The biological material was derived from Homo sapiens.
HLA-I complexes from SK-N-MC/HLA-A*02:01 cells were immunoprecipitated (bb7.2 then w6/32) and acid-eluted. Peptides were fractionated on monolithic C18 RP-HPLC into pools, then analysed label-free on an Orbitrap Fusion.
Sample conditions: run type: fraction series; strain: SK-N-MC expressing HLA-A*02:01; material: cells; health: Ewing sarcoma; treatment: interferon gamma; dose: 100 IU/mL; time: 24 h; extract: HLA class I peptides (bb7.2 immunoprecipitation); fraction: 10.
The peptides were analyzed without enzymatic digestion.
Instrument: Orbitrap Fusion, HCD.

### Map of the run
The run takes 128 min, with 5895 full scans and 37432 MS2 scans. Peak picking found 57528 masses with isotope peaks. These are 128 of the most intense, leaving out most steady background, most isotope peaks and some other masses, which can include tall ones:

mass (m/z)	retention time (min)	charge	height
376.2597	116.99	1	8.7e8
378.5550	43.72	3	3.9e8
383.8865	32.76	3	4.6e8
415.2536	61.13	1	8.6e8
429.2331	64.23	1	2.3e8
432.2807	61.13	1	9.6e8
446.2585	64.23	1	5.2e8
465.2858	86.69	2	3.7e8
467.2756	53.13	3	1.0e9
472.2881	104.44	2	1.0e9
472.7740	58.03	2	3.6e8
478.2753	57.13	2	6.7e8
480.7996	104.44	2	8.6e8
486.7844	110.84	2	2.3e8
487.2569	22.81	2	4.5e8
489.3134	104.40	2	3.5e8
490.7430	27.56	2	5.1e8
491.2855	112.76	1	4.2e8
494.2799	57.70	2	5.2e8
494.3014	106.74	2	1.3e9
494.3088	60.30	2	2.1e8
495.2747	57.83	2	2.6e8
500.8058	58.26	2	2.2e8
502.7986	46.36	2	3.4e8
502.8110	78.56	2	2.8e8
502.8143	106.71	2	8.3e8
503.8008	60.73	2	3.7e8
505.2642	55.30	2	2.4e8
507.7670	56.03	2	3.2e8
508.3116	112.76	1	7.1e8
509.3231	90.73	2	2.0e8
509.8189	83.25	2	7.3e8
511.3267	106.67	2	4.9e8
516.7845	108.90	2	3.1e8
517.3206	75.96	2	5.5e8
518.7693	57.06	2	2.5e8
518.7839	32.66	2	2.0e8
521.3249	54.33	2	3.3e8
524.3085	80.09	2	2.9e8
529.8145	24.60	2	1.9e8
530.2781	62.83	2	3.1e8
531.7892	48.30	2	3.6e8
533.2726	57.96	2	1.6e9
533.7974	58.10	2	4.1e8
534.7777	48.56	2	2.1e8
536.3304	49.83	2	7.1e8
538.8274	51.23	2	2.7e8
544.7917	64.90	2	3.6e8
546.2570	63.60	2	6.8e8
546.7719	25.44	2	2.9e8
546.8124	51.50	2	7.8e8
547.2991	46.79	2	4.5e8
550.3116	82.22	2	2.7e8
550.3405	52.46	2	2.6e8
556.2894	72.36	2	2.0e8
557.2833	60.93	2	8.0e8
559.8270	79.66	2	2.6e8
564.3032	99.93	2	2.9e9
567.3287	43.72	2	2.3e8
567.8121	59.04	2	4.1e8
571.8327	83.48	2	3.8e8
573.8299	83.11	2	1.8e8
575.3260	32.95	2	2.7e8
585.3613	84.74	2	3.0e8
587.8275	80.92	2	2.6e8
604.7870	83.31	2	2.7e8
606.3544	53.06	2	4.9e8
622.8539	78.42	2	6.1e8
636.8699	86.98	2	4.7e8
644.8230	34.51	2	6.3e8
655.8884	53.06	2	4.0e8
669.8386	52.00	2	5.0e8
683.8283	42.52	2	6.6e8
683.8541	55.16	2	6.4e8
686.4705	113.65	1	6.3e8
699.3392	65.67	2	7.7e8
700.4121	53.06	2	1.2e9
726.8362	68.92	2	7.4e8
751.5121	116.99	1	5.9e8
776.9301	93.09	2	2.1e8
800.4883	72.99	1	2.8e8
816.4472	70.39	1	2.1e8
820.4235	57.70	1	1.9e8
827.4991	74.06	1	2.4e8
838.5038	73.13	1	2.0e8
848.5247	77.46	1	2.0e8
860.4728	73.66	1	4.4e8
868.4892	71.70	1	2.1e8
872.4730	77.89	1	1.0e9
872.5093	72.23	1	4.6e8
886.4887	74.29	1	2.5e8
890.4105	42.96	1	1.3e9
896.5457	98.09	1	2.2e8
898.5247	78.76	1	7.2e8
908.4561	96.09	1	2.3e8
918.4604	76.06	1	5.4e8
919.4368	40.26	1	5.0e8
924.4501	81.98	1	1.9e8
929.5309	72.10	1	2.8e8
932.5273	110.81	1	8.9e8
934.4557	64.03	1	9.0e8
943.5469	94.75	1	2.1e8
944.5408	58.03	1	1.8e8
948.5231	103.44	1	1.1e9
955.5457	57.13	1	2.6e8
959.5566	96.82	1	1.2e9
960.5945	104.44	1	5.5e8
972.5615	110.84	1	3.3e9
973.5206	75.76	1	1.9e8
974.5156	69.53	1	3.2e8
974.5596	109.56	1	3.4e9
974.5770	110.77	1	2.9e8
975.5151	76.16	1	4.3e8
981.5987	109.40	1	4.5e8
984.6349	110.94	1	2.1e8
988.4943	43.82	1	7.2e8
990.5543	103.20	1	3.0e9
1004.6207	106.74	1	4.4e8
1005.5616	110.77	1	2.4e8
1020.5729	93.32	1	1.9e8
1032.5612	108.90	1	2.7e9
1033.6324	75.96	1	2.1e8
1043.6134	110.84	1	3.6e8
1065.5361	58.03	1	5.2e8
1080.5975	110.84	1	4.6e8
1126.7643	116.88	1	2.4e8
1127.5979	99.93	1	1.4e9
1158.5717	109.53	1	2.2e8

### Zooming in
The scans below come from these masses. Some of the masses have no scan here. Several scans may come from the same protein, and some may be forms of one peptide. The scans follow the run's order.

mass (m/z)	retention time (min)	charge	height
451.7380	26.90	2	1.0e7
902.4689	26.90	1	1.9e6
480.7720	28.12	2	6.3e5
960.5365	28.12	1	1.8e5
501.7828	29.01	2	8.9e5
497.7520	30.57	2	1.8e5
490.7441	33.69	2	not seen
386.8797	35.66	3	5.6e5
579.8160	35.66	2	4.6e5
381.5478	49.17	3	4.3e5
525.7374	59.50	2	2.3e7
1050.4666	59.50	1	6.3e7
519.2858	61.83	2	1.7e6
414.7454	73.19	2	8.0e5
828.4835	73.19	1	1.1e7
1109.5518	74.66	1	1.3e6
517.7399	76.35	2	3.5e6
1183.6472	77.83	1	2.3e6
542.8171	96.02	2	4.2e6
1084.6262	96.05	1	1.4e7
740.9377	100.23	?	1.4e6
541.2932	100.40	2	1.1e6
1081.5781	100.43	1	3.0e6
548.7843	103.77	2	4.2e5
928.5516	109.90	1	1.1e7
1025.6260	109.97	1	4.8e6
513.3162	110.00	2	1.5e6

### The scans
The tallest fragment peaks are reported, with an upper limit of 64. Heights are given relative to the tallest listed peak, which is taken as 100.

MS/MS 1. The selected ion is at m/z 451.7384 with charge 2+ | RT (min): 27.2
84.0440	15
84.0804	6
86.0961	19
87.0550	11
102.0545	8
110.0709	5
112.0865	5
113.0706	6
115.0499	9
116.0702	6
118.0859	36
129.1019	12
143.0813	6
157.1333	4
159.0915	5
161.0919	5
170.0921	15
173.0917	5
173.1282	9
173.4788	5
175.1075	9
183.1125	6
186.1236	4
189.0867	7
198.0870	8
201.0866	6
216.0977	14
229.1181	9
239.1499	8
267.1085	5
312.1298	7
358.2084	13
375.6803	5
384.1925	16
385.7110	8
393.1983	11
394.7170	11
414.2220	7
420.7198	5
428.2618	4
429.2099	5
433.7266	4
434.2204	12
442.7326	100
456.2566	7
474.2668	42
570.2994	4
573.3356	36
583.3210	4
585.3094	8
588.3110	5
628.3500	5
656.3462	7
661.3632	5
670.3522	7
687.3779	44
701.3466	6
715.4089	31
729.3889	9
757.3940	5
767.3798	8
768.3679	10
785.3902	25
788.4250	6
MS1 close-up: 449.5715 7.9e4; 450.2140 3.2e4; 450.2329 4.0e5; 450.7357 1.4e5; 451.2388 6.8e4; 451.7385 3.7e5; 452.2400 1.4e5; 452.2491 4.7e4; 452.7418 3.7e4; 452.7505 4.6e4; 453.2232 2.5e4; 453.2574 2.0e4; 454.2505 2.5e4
Assigned peaks:
* 84.0440 = E-H2O immonium
* 87.0550 = a2+
* 102.0545 = E immonium
* 112.0865 = R-NH3 immonium
* 115.0499 = b2+
* 118.0859 = y1+
* 173.0917 = internal-AE-CO
* 198.0870 = b3-H2O+
* 201.0866 = internal-AE
* 216.0977 = b3+
* 229.1181 = y2-H2O+
* 312.1298 = b4-H2O+
* 384.1925 = b8-H2O++
* 385.7110 = y7-H2O++
* 393.1983 = b8++
* 394.7170 = y7++
* 414.2220 = y8-H2O++
* 429.2099 = b5+
* 442.7326 = parent-H2O++
* 456.2566 = y4-H2O+
* 474.2668 = y4+
* 573.3356 = y5+
* 585.3094 = b6+
* 628.3500 = a7+
* 656.3462 = b7+
* 670.3522 = y6-NH3+
* 687.3779 = y6+
* 757.3940 = a8+
* 767.3798 = b8-H2O+
* 768.3679 = b8-NH3+
* 785.3902 = b8+
* 788.4250 = y7+
Peptide candidates:
#1 GGTNVRAEV	0.99
Protein: Eukaryotic initiation factor 4A-I (EIF4A1, P60842)

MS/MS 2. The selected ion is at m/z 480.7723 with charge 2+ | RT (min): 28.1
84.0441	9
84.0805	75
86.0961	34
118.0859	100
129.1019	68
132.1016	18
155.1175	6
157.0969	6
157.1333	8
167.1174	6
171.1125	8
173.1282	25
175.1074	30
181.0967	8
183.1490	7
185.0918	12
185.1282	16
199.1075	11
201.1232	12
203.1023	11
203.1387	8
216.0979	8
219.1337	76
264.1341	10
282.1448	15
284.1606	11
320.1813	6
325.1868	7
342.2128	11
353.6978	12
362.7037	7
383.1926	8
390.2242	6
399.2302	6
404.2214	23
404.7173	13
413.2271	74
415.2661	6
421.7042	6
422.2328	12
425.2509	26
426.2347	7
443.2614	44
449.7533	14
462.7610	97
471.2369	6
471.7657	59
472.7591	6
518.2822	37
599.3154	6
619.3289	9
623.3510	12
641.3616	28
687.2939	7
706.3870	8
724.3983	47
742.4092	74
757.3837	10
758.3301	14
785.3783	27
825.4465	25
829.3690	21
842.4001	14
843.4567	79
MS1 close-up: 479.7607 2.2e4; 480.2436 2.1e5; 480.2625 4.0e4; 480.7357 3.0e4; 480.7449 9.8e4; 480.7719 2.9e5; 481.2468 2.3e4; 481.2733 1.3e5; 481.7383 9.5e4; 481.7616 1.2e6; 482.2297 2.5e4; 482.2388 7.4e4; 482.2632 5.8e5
Assigned peaks:
* 84.0805 = K-NH3 immonium
* 118.0859 = y1+
* 171.1125 = internal-TP-CO
* 175.1074 = internal-TT-CO
* 181.0967 = internal-TP-H2O
* 185.0918 = internal-TT-H2O
* 199.1075 = internal-TP
* 201.1232 = y2-H2O+
* 203.1023 = internal-TT
* 216.0979 = internal-NT
* 219.1337 = y2+
* 320.1813 = y3+
* 325.1868 = b3-NH3+
* 342.2128 = b3+
* 362.7037 = b7-H2O++
* 413.2271 = b8-H2O++
* 415.2661 = a4+
* 422.2328 = b8++
* 425.2509 = b4-H2O+
* 426.2347 = b4-NH3+
* 443.2614 = b4+
* 471.7657 = parent-H2O++
* 518.2822 = y5+
* 619.3289 = y6+
* 623.3510 = b6-H2O+
* 641.3616 = b6+
* 724.3983 = b7-H2O+
* 742.4092 = b7+
* 825.4465 = b8-H2O+
* 843.4567 = b8+
Peptide candidates:
#1 KVNTPTTTV	0.99
Protein: Threonine--tRNA ligase 1, cytoplasmic (TARS1, P26639)

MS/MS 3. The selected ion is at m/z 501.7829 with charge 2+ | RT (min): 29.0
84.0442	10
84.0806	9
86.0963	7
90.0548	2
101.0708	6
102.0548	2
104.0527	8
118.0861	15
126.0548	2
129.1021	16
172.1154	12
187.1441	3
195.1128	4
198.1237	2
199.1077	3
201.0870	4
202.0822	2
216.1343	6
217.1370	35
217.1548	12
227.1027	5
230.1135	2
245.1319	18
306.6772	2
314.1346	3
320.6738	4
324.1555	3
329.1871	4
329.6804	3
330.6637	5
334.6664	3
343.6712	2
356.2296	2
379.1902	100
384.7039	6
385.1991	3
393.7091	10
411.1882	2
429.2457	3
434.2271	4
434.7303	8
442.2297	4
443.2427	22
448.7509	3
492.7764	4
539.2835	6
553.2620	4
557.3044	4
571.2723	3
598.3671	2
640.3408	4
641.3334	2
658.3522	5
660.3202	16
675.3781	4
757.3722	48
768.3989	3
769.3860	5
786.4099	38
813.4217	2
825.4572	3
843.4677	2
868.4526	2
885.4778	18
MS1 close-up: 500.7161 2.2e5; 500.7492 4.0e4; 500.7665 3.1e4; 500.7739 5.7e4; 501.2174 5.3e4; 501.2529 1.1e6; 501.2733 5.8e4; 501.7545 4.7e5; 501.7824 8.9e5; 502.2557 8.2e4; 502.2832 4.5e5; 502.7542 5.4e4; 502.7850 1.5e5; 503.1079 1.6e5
Assigned peaks:
* 84.0442 = Q-NH3 immonium
* 84.0806 = K-NH3 immonium
* 86.0963 = L/I immonium
* 101.0708 = Q immonium
* 118.0861 = y1+
* 217.1548 = y2+
* 320.6738 = b6-H2O++
* 329.6804 = b6++
* 356.2296 = b3+
* 384.7039 = b7-H2O++
* 385.1991 = b7-NH3++
* 393.7091 = b7++
* 434.7303 = b8-NH3++
* 443.2427 = b8++
* 492.7764 = parent-H2O++
* 557.3044 = b5+
* 640.3408 = b6-H2O+
* 658.3522 = b6+
* 768.3989 = b7-H2O+
* 769.3860 = b7-NH3+
* 786.4099 = b7+
* 868.4526 = b8-NH3+
* 885.4778 = b8+
Peptide candidates:
#1 KLNSNTQVV	0.99
Protein: Eukaryotic initiation factor 4A-I (EIF4A1, P60842)

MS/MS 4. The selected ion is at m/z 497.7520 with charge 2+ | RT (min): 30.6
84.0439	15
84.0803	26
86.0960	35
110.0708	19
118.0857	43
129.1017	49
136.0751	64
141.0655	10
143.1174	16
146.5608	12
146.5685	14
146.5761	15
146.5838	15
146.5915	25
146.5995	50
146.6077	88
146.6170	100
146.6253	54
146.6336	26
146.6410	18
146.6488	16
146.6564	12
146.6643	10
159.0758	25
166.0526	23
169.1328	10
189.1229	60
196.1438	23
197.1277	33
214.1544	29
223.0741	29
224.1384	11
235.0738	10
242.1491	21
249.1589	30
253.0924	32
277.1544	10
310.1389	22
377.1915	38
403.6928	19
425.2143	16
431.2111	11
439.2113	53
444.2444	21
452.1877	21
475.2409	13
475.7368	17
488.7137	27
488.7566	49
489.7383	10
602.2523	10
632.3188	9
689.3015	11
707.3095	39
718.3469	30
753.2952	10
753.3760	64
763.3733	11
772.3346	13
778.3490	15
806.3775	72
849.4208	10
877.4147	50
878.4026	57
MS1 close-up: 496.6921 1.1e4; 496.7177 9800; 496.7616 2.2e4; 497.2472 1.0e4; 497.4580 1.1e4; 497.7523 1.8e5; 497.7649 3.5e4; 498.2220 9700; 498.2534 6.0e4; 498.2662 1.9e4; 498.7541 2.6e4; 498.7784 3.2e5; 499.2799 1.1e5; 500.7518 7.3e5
Assigned peaks:
* 84.0439 = Q-NH3 immonium
* 110.0708 = H immonium
* 118.0857 = y1+
* 189.1229 = y2+
* 242.1491 = internal-AVA
* 403.6928 = b8++
* 439.2113 = b9++
* 452.1877 = b4+
* 689.3015 = b7-H2O+
* 707.3095 = b7+
* 806.3775 = b8+
* 849.4208 = a9+
* 877.4147 = b9+
Peptide candidates:
#1 AQHDPSAVAV	0.90
Protein: Nuclear pore complex protein Nup160 (NUP160, Q12769)

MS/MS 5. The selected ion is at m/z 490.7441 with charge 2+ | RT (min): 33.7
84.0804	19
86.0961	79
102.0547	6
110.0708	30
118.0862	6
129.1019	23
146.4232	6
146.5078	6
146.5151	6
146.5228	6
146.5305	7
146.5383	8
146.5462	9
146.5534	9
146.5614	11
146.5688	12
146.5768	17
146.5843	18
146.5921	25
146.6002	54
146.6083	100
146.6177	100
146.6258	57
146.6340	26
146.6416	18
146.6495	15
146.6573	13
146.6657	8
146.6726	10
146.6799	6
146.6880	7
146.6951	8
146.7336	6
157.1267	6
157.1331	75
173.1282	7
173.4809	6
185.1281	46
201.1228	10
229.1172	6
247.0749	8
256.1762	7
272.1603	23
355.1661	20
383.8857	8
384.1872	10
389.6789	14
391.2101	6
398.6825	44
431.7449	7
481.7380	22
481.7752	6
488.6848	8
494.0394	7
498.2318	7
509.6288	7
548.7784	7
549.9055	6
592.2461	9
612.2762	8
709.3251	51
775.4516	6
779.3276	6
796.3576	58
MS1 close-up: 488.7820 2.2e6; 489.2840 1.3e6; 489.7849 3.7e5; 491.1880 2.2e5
Assigned peaks:
* 86.0961 = L/I immonium
* 102.0547 = E immonium
* 110.0708 = H immonium
* 118.0862 = y1+
* 157.1331 = a2+
* 173.1282 = internal-LS-CO
* 185.1281 = b2+
* 201.1228 = internal-LS
* 229.1172 = y2-H2O+
* 272.1603 = b3+
* 355.1661 = y6++
* 384.1872 = y3+
* 389.6789 = y7-H2O++
* 398.6825 = y7++
* 481.7380 = parent-H2O++
* 498.2318 = y4+
* 592.2461 = internal-PNNHE
* 612.2762 = y5+
* 709.3251 = y6+
* 779.3276 = y7-NH3+
* 796.3576 = y7+
Peptide candidates:
#1 ALSPNNHEV	0.99
Protein: Actin-related protein 2/3 complex subunit 1A (ARPC1A, Q92747)

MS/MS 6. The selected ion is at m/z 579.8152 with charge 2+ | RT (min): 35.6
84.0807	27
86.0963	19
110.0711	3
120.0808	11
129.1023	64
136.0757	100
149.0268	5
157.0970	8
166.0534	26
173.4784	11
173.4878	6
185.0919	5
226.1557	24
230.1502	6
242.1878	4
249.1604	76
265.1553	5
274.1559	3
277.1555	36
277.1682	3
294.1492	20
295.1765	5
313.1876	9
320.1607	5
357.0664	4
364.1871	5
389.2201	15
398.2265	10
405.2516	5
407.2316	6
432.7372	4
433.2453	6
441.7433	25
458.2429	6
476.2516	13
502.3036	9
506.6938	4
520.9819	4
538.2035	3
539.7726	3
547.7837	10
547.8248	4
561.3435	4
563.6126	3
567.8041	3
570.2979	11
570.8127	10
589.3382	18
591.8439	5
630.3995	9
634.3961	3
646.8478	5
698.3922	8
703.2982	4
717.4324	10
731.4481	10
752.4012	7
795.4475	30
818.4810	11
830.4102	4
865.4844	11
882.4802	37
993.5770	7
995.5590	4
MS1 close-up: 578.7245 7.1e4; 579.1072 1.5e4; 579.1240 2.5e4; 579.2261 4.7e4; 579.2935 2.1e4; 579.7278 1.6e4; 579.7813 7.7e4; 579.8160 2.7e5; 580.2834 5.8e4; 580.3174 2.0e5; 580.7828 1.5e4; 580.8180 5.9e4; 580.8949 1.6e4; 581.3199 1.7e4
Assigned peaks:
* 84.0807 = K-NH3 immonium
* 86.0963 = L/I immonium
* 136.0757 = Y immonium
* 157.0970 = internal-SP-CO
* 166.0534 = y1+
* 185.0919 = internal-SP
* 226.1557 = internal-PK
* 230.1502 = y2-CH4SO+
* 242.1878 = internal-IK
* 249.1604 = a2+
* 277.1555 = b2+
* 294.1492 = y2+
* 295.1765 = internal-SPK-H2O
* 313.1876 = internal-SPK
* 364.1871 = b3+
* 389.2201 = y3-H2O+
* 398.2265 = y6++
* 405.2516 = internal-KYI
* 407.2316 = y3+
* 432.7372 = y7-H2O++
* 433.2453 = b7++
* 441.7433 = y7++
* 476.2516 = internal-SPKY
* 502.3036 = internal-PKYI
* 561.3435 = a5+
* 570.2979 = y4+
* 570.8127 = parent-H2O++
* 589.3382 = b5+
* 630.3995 = internal-PKYIK
* 634.3961 = y5-CH4SO+
* 698.3922 = y5+
* 731.4481 = y6-CH4SO+
* 752.4012 = b6+
* 795.4475 = y6+
* 818.4810 = y7-CH4SO+
* 865.4844 = b7+
* 882.4802 = y7+
* 993.5770 = b8+
* 995.5590 = y8+
Peptide candidates:
#1 YLSPKYIKM(+15.99)	0.99
Protein: Eukaryotic initiation factor 4A-I (EIF4A1, P60842)

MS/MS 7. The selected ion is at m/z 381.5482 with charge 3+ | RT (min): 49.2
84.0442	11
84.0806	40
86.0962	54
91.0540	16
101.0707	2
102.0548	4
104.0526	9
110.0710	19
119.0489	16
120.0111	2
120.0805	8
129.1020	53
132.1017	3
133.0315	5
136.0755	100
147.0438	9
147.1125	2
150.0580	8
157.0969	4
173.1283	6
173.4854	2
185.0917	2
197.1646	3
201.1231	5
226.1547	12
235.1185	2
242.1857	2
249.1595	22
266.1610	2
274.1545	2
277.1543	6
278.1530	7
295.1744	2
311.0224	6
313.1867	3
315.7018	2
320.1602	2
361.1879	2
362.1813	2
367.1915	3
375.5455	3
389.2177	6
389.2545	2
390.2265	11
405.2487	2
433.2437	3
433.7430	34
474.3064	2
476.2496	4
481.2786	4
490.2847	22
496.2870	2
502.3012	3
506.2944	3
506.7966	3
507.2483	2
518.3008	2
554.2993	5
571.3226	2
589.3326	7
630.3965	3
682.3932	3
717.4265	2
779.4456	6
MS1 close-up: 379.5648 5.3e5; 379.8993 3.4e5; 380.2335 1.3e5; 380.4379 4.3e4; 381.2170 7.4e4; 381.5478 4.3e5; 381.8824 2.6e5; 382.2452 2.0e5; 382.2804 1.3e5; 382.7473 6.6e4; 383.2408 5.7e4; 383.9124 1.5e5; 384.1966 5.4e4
Against scan 6, the neutral mass is about 15.99 Da lighter. Shared peaks include scan 6's b2+, b5+ and b7++. Moved by the same mass: scan 6's y1+ to 150.0580, y2+ to 278.1530, y4+ to 554.2993, y5+ to 682.3932, y6+ to 779.4456.
Assigned peaks:
* 84.0806 = K-NH3 immonium
* 86.0962 = L/I immonium
* 104.0526 = M immonium
* 136.0755 = Y immonium
* 150.0580 = y1+
* 157.0969 = internal-SP-CO
* 173.1283 = internal-LS-CO
* 185.0917 = internal-SP
* 201.1231 = internal-LS
* 226.1547 = internal-PK
* 242.1857 = internal-IK
* 249.1595 = a2+
* 277.1543 = b2+
* 278.1530 = y2+
* 295.1744 = internal-SPK-H2O
* 313.1867 = internal-SPK
* 375.5455 = parent-H2O+++
* 389.2177 = internal-PKY
* 390.2265 = y6++
* 405.2487 = internal-KYI
* 433.2437 = b7++
* 433.7430 = y7++
* 476.2496 = internal-SPKY
* 481.2786 = y8-H2O++
* 490.2847 = y8++
* 502.3012 = internal-PKYI
* 554.2993 = y4+
* 571.3226 = b5-H2O+
* 589.3326 = b5+
* 630.3965 = internal-PKYIK
* 682.3932 = y5+
* 779.4456 = y6+
Peptide candidates:
#1 YLSPKYIKM	0.99
Protein: Eukaryotic initiation factor 4A-I (EIF4A1, P60842)

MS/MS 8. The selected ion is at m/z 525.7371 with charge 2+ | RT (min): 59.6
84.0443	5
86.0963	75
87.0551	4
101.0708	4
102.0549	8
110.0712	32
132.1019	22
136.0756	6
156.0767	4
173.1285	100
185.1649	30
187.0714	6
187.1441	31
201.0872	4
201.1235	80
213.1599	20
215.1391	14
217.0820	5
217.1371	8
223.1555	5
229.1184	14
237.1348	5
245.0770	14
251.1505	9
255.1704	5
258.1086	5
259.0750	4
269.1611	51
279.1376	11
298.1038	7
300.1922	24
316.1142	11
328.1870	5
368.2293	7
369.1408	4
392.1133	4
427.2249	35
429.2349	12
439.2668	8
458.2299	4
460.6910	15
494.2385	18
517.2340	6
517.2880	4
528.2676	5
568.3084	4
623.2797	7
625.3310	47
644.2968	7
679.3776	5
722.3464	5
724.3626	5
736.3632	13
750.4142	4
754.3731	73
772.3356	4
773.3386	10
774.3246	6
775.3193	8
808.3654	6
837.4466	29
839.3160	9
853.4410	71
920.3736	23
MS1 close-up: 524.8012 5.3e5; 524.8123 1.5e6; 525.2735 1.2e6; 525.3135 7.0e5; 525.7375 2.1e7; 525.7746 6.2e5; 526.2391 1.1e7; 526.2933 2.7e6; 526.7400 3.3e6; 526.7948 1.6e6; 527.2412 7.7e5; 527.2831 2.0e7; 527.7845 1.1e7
Assigned peaks:
* 84.0443 = E-H2O immonium
* 86.0963 = L/I immonium
* 102.0549 = E immonium
* 132.1019 = y1+
* 185.1649 = a2+
* 213.1599 = b2+
* 215.1391 = y2-CH4SO+
* 279.1376 = y2+
* 300.1922 = a3+
* 328.1870 = b3+
* 528.2676 = b5+
* 772.3356 = b7+
Peptide candidates:
#1 VLDEADEM(+15.99)L	0.99
Protein: Eukaryotic initiation factor 4A-I (EIF4A1, P60842) (or a close relative)

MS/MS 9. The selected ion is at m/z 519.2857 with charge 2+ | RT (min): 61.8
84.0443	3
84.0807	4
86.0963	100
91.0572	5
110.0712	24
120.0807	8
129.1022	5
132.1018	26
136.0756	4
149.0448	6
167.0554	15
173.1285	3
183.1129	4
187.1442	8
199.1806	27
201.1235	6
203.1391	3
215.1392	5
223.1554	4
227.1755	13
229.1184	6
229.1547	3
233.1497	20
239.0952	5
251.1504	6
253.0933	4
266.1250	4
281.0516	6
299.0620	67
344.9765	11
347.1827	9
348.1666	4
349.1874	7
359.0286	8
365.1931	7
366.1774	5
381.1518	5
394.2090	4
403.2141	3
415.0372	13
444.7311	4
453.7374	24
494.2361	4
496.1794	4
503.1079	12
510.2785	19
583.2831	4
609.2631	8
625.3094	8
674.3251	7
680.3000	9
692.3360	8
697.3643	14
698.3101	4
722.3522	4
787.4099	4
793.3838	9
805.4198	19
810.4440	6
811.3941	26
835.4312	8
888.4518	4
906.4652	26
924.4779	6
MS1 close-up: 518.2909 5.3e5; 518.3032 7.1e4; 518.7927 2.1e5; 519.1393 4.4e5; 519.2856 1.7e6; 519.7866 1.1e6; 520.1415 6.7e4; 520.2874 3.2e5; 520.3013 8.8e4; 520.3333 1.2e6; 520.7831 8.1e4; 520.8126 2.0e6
Assigned peaks:
* 84.0443 = Q-NH3 immonium
* 86.0963 = L/I immonium
* 110.0712 = H immonium
* 132.1018 = y1+
* 199.1806 = a2+
* 201.1235 = internal-LD-CO
* 203.1391 = y2+
* 227.1755 = b2+
* 229.1184 = internal-LD
* 253.0933 = internal-DH
* 266.1250 = internal-HQ
* 366.1774 = internal-LDH
* 381.1518 = internal-DHQ
* 444.7311 = b8-H2O++
* 453.7374 = b8++
* 494.2361 = internal-LDHQ
* 496.1794 = internal-DHQD
* 510.2785 = parent-H2O++
* 583.2831 = y5+
* 680.3000 = y6-H2O+
* 698.3101 = y6+
* 793.3838 = y7-H2O+
* 811.3941 = y7+
* 835.4312 = b7+
* 888.4518 = b8-H2O+
* 906.4652 = b8+
* 924.4779 = y8+
Peptide candidates:
#1 LLLDHQDAI	0.99
Protein: Ras GTPase-activating-like protein IQGAP1 (IQGAP1, P46940)

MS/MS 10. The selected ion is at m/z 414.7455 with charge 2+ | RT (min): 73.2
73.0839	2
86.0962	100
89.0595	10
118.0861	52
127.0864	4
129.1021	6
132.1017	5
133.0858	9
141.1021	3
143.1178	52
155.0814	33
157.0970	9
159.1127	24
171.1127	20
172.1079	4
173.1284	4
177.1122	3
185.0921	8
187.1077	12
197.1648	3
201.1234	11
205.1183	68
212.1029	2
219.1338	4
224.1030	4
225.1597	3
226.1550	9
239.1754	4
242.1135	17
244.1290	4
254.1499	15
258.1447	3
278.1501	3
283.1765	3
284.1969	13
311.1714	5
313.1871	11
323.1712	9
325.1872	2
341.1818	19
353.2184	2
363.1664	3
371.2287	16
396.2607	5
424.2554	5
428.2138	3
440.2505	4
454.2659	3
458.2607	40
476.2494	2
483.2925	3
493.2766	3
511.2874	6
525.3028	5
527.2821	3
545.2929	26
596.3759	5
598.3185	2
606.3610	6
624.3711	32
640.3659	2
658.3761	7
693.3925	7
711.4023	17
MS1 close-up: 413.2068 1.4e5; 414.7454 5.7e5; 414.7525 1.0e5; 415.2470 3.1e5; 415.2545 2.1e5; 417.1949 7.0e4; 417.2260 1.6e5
Assigned peaks:
* 86.0962 = L/I immonium
* 118.0861 = y1+
* 127.0864 = internal-PG-CO
* 129.1021 = internal-GV-CO
* 143.1178 = a2+
* 155.0814 = internal-PG
* 157.0970 = internal-GV
* 171.1127 = b2+
* 173.1284 = internal-IS-CO
* 185.0921 = internal-SP
* 187.1077 = y2-H2O+
* 201.1234 = internal-IS
* 205.1183 = y2+
* 224.1030 = internal-SPG-H2O
* 242.1135 = internal-SPG
* 244.1290 = internal-GVS
* 254.1499 = internal-PGV
* 284.1969 = b3+
* 341.1818 = internal-SPGV
* 353.2184 = b4-H2O+
* 371.2287 = b4+
* 440.2505 = y5-H2O+
* 458.2607 = y5+
* 525.3028 = b6+
* 527.2821 = y6-H2O+
* 545.2929 = y6+
* 596.3759 = a7+
* 606.3610 = b7-H2O+
* 624.3711 = b7+
* 640.3659 = y7-H2O+
* 658.3761 = y7+
* 693.3925 = b8-H2O+
* 711.4023 = b8+
Peptide candidates:
#1 GLISPGVSV	0.99
Protein: Paired box protein Pax-6 (PAX6, P26367)

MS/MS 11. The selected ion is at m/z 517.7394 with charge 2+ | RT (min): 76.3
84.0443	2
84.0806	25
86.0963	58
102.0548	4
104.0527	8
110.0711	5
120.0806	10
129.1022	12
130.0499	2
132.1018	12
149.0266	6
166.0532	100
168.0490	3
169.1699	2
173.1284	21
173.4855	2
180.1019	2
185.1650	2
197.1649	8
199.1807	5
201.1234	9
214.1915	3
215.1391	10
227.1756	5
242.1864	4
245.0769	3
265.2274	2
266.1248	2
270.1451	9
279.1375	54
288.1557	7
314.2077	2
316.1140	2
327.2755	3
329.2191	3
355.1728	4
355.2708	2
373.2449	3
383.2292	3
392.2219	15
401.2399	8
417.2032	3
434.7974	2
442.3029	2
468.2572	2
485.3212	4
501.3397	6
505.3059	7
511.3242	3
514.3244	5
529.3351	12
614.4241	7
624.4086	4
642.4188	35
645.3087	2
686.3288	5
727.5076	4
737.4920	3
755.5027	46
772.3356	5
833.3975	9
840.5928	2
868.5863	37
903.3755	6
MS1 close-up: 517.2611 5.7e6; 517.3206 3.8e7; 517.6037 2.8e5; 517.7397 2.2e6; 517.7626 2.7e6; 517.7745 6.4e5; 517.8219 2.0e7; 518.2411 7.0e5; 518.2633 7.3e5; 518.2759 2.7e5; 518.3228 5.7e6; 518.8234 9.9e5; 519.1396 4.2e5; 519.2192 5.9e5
Assigned peaks:
* 84.0443 = E-H2O immonium
* 86.0963 = L/I immonium
* 102.0548 = E immonium
* 104.0527 = M immonium
* 132.1018 = y1+
* 185.1650 = a2+
* 772.3356 = b7+
* 903.3755 = b8+
Peptide candidates:
#1 VLDEADEML	0.35
Protein: Eukaryotic initiation factor 4A-I (EIF4A1, P60842) (or a close relative), if the peptide is right
Probable co-eluting peptide: KLSSLIILM(+15.99), 2+, precursor 517.32. Ions: y1+ 166.0532, b2+ 242.1864, y2+ 279.1375, b3+ 329.2191, y3+ 392.2219, y4+ 505.3059, b5+ 529.3351, b6+ 642.4188, b7+ 755.5027, b8+ 868.5863

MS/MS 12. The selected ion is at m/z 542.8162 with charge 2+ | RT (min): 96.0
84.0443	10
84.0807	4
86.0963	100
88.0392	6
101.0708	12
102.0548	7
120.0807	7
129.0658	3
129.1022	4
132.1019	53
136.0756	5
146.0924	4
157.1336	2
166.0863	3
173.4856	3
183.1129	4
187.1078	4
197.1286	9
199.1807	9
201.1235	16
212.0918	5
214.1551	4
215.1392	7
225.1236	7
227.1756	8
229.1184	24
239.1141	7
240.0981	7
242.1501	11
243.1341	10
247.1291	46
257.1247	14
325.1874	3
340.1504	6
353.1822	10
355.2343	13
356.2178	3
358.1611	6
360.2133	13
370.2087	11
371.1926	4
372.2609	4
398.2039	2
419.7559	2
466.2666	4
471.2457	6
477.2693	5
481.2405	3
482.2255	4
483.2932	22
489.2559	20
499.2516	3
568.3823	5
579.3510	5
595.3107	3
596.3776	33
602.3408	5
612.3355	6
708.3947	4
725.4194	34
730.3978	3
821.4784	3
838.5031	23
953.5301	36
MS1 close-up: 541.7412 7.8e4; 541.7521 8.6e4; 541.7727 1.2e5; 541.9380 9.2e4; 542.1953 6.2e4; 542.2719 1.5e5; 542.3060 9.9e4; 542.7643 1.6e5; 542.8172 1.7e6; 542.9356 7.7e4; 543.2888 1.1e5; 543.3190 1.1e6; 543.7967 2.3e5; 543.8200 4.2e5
Assigned peaks:
* 84.0443 = E-H2O immonium
* 86.0963 = L/I immonium
* 88.0392 = D immonium
* 101.0708 = Q immonium
* 102.0548 = E immonium
* 132.1019 = y1+
* 199.1807 = a2+
* 214.1551 = internal-LQ-CO
* 215.1392 = internal-IE-CO
* 225.1236 = internal-IE-H2O
* 227.1756 = b2+
* 229.1184 = y2-H2O+
* 242.1501 = internal-LQ
* 243.1341 = internal-IE
* 247.1291 = y2+
* 257.1247 = internal-QQ
* 340.1504 = internal-ELD-H2O
* 353.1822 = internal-QIE-H2O
* 355.2343 = b3+
* 356.2178 = internal-IEL
* 358.1611 = internal-ELD
* 360.2133 = y3+
* 370.2087 = internal-LQQ
* 371.1926 = internal-QIE
* 466.2666 = b4-NH3+
* 471.2457 = y4-H2O+
* 483.2932 = b4+
* 489.2559 = y4+
* 499.2516 = internal-QQIE
* 568.3823 = a5+
* 579.3510 = b5-NH3+
* 596.3776 = b5+
* 602.3408 = y5+
* 708.3947 = b6-NH3+
* 725.4194 = b6+
* 730.3978 = y6+
* 821.4784 = b7-NH3+
* 838.5031 = b7+
* 953.5301 = b8+
Peptide candidates:
#1 ILQQIELDL	0.99
Protein: Eukaryotic initiation factor 4A-I (EIF4A1, P60842)

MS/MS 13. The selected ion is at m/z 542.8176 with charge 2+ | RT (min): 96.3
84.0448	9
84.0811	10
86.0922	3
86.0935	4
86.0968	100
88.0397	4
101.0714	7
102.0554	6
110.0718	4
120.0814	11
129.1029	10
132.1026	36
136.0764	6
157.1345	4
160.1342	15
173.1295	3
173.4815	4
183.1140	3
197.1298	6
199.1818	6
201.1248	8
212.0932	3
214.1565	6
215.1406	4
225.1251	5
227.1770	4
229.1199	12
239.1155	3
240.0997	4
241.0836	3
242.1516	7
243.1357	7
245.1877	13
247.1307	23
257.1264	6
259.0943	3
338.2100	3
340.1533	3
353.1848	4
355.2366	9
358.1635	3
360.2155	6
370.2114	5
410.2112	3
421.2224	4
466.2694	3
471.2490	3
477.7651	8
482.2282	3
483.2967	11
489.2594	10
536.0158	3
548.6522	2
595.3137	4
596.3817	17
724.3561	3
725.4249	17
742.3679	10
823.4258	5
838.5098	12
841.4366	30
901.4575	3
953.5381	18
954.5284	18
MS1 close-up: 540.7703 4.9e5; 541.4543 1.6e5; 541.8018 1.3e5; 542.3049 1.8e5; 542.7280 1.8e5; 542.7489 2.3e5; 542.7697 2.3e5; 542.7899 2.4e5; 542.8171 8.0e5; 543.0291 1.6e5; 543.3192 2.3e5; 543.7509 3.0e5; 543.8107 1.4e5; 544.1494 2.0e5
The same precursor as scan 12 and at about the same time. Recurring here: scan 12's b5+, b6+, b7+, b8+, y1+, y2+, y3+ and y4+.
Assigned peaks:
* 84.0448 = E-H2O immonium
* 86.0968 = L/I immonium
* 88.0397 = D immonium
* 101.0714 = Q immonium
* 102.0554 = E immonium
* 132.1026 = y1+
* 199.1818 = a2+
* 214.1565 = internal-LQ-CO
* 215.1406 = internal-IE-CO
* 225.1251 = internal-IE-H2O
* 227.1770 = b2+
* 229.1199 = y2-H2O+
* 242.1516 = internal-LQ
* 243.1357 = internal-IE
* 247.1307 = y2+
* 257.1264 = internal-QQ
* 338.2100 = b3-NH3+
* 340.1533 = internal-ELD-H2O
* 355.2366 = b3+
* 358.1635 = internal-ELD
* 360.2155 = y3+
* 370.2114 = internal-LQQ
* 466.2694 = b4-NH3+
* 471.2490 = y4-H2O+
* 483.2967 = b4+
* 489.2594 = y4+
* 596.3817 = b5+
* 725.4249 = b6+
* 838.5098 = b7+
* 841.4366 = y7-NH3+
* 953.5381 = b8+
* 954.5284 = y8-NH3+
Peptide candidates:
#1 ILQQIELDL	0.99
Protein: Eukaryotic initiation factor 4A-I (EIF4A1, P60842)

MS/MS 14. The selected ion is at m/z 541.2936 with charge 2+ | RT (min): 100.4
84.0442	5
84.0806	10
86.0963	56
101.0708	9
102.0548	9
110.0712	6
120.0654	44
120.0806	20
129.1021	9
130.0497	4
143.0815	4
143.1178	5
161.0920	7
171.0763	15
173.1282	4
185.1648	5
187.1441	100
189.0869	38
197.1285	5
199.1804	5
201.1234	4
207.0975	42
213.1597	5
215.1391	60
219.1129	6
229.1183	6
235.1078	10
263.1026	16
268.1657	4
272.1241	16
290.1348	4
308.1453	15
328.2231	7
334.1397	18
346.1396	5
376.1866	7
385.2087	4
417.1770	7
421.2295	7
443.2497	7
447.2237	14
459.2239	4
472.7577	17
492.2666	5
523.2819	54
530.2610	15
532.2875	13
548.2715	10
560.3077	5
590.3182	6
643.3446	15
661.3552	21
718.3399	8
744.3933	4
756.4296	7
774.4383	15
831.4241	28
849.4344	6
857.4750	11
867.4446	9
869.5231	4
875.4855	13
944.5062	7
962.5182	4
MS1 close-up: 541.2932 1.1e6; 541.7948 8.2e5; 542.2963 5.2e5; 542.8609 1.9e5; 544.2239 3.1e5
Assigned peaks:
* 86.0963 = L/I immonium
* 102.0548 = y1-H2O+
* 120.0654 = y1+
* 120.0806 = F immonium
* 187.1441 = a2+
* 189.0869 = y2-H2O+
* 197.1285 = b2-H2O+
* 201.1234 = internal-ID-CO
* 207.0975 = y2+
* 215.1391 = b2+
* 219.1129 = internal-FA
* 229.1183 = internal-ID
* 235.1078 = internal-DF-CO
* 263.1026 = internal-DF
* 290.1348 = y3-H2O+
* 308.1453 = y3+
* 328.2231 = b3+
* 334.1397 = internal-DFA
* 376.1866 = internal-IDF
* 421.2295 = y4+
* 443.2497 = b4+
* 447.2237 = internal-IDFA
* 492.2666 = y5+
* 532.2875 = parent-H2O++
* 590.3182 = b5+
* 643.3446 = b6-H2O+
* 661.3552 = b6+
* 756.4296 = b7-H2O+
* 774.4383 = b7+
* 849.4344 = y8-H2O+
* 857.4750 = b8-H2O+
* 867.4446 = y8+
* 875.4855 = b8+
* 944.5062 = b9-H2O+
* 962.5182 = b9+
Peptide candidates:
#1 TLIDFALTST	0.99
Protein: Nuclear pore complex protein Nup160 (NUP160, Q12769)

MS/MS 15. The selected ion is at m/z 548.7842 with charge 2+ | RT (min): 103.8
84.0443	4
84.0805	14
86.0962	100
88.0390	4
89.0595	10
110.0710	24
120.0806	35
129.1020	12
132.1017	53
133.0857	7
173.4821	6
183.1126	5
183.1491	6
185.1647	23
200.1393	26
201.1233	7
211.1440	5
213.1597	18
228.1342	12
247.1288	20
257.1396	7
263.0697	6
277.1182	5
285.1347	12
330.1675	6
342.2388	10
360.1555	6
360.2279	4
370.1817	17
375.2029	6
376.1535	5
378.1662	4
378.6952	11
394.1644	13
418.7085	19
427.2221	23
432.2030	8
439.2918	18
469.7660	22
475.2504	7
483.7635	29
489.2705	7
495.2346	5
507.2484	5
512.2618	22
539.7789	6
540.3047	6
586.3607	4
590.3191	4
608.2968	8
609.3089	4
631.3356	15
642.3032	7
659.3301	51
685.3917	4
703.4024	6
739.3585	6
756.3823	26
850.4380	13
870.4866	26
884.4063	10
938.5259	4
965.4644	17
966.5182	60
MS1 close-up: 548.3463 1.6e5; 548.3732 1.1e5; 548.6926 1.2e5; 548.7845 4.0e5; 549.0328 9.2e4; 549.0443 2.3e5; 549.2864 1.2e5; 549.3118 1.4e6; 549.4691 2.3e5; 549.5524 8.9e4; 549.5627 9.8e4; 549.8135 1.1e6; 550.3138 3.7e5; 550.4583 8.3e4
Assigned peaks:
* 84.0443 = E-H2O immonium
* 86.0962 = L/I immonium
* 88.0390 = D immonium
* 120.0806 = F immonium
* 132.1017 = y1+
* 185.1647 = a2+
* 213.1597 = b2+
* 247.1288 = y2+
* 330.1675 = y3-CH4SO+
* 360.1555 = internal-FET-H2O
* 360.2279 = b3+
* 376.1535 = y3-H2O+
* 378.1662 = internal-FET
* 394.1644 = y3+
* 489.2705 = b4+
* 507.2484 = y4+
* 539.7789 = parent-H2O++
* 590.3191 = b5+
* 608.2968 = y5+
* 685.3917 = b6-H2O+
* 703.4024 = b6+
* 850.4380 = b7+
* 884.4063 = y7+
* 965.4644 = b8+
Peptide candidates:
#1 VLFETLM(+15.99)DL	0.99
Protein: Monocarboxylate transporter 2 (SLC16A7, O60669) (or a close relative)
Probable co-eluting peptide: NLFHFPPLI, 2+, precursor 549.31. Ions: b2+ 228.1342, y3+ 342.2388, b3+ 375.2029, y4+ 439.2918, b4+ 512.2618, y5+ 586.3607, b5+ 659.3301, b6+ 756.3823, y7+ 870.4866, b8+ 966.5182

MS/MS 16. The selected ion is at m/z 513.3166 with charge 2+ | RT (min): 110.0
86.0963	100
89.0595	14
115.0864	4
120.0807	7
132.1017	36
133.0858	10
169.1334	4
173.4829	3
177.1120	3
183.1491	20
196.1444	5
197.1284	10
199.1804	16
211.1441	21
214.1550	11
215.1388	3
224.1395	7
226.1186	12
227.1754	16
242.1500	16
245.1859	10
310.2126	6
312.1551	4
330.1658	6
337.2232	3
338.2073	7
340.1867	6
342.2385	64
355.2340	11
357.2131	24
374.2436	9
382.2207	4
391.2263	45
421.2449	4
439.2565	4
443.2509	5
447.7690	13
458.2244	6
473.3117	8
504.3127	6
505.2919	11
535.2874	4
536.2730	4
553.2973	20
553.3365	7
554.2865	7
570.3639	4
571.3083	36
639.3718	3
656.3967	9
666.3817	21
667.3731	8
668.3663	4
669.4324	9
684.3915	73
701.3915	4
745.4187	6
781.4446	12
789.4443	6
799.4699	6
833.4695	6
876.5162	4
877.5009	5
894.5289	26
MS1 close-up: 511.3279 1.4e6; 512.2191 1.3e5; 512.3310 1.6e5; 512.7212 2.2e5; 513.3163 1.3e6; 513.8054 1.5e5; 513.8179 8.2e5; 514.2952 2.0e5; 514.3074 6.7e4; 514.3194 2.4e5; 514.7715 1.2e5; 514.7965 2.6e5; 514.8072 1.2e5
Assigned peaks:
* 86.0963 = L/I immonium
* 132.1017 = y1+
* 183.1491 = internal-IP-CO
* 197.1284 = internal-IT-H2O
* 211.1441 = internal-IP
* 214.1550 = a2+
* 215.1388 = internal-IT
* 224.1395 = b2-H2O+
* 242.1500 = b2+
* 245.1859 = y2+
* 312.1551 = internal-ITD-H2O
* 330.1658 = internal-ITD
* 337.2232 = b3-H2O+
* 338.2073 = b3-NH3+
* 342.2385 = y3+
* 355.2340 = b3+
* 439.2565 = b4-NH3+
* 443.2509 = internal-LITD
* 504.3127 = parent-H2O++
* 553.2973 = b5-H2O+
* 554.2865 = b5-NH3+
* 571.3083 = b5+
* 656.3967 = a6+
* 666.3817 = b6-H2O+
* 684.3915 = b6+
* 781.4446 = b7+
* 876.5162 = b8-H2O+
* 877.5009 = b8-NH3+
* 894.5289 = b8+
Peptide candidates:
#1 QLITDIPLL	0.99
Protein: Dymeclin (DYM, Q7RTS9)
Probable co-eluting peptide: IIFVPVPQL, 2+, precursor 513.32. Ions: b2+ 227.1754, y3+ 357.2131, b3+ 374.2436, b4+ 473.3117, y5+ 553.3365, b5+ 570.3639, b6+ 669.4324, y7+ 799.4699

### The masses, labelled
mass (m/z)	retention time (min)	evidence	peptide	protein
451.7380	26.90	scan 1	GGTNVRAEV	EIF4A1
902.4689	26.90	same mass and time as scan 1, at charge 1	GGTNVRAEV	EIF4A1
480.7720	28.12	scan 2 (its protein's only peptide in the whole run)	KVNTPTTTV	TARS1 (rests on one peptide)
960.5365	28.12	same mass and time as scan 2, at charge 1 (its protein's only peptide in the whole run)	KVNTPTTTV	TARS1 (rests on one peptide)
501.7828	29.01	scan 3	KLNSNTQVV	EIF4A1
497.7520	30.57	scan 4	AQHDPSAVAV	NUP160
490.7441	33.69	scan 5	ALSPNNHEV	ARPC1A
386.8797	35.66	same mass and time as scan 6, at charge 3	YLSPKYIKM(+15.99)	EIF4A1
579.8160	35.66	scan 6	YLSPKYIKM(+15.99)	EIF4A1
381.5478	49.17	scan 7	YLSPKYIKM	EIF4A1
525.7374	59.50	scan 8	VLDEADEM(+15.99)L	EIF4A1 (or a close relative)
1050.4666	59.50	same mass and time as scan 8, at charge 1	VLDEADEM(+15.99)L	EIF4A1 (or a close relative)
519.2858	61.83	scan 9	LLLDHQDAI	IQGAP1
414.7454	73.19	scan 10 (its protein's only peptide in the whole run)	GLISPGVSV	PAX6 (rests on one peptide)
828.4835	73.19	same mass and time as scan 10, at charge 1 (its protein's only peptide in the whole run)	GLISPGVSV	PAX6 (rests on one peptide)
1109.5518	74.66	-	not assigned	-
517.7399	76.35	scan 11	VLDEADEML (only a guess)	EIF4A1 (or a close relative), if the peptide is right
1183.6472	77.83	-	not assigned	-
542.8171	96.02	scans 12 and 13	ILQQIELDL	EIF4A1
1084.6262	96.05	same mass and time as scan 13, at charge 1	ILQQIELDL	EIF4A1
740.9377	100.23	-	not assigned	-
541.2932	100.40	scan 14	TLIDFALTST	NUP160
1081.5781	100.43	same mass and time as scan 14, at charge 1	TLIDFALTST	NUP160
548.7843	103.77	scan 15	VLFETLM(+15.99)DL	SLC16A7 (or a close relative)
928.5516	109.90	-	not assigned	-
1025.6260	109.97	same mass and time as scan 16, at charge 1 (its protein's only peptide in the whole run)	QLITDIPLL	DYM (rests on one peptide)
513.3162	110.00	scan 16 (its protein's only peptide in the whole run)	QLITDIPLL	DYM (rests on one peptide)

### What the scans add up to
- Scans 1, 3, 6, 7, 8, 12 and 13: 5 peptides of Eukaryotic initiation factor 4A-I (EIF4A1, P60842). These scans cover residues 90-98, 136-144, 170-178, 180-188 and 202-210 of its 406 residues. 1 of the peptides could also come from a close relative. Scan 11 may belong here too.
- Scans 4 and 14: 2 peptides of Nuclear pore complex protein Nup160 (NUP160, Q12769). These scans cover residues 395-404 and 1197-1206 of its 1436 residues.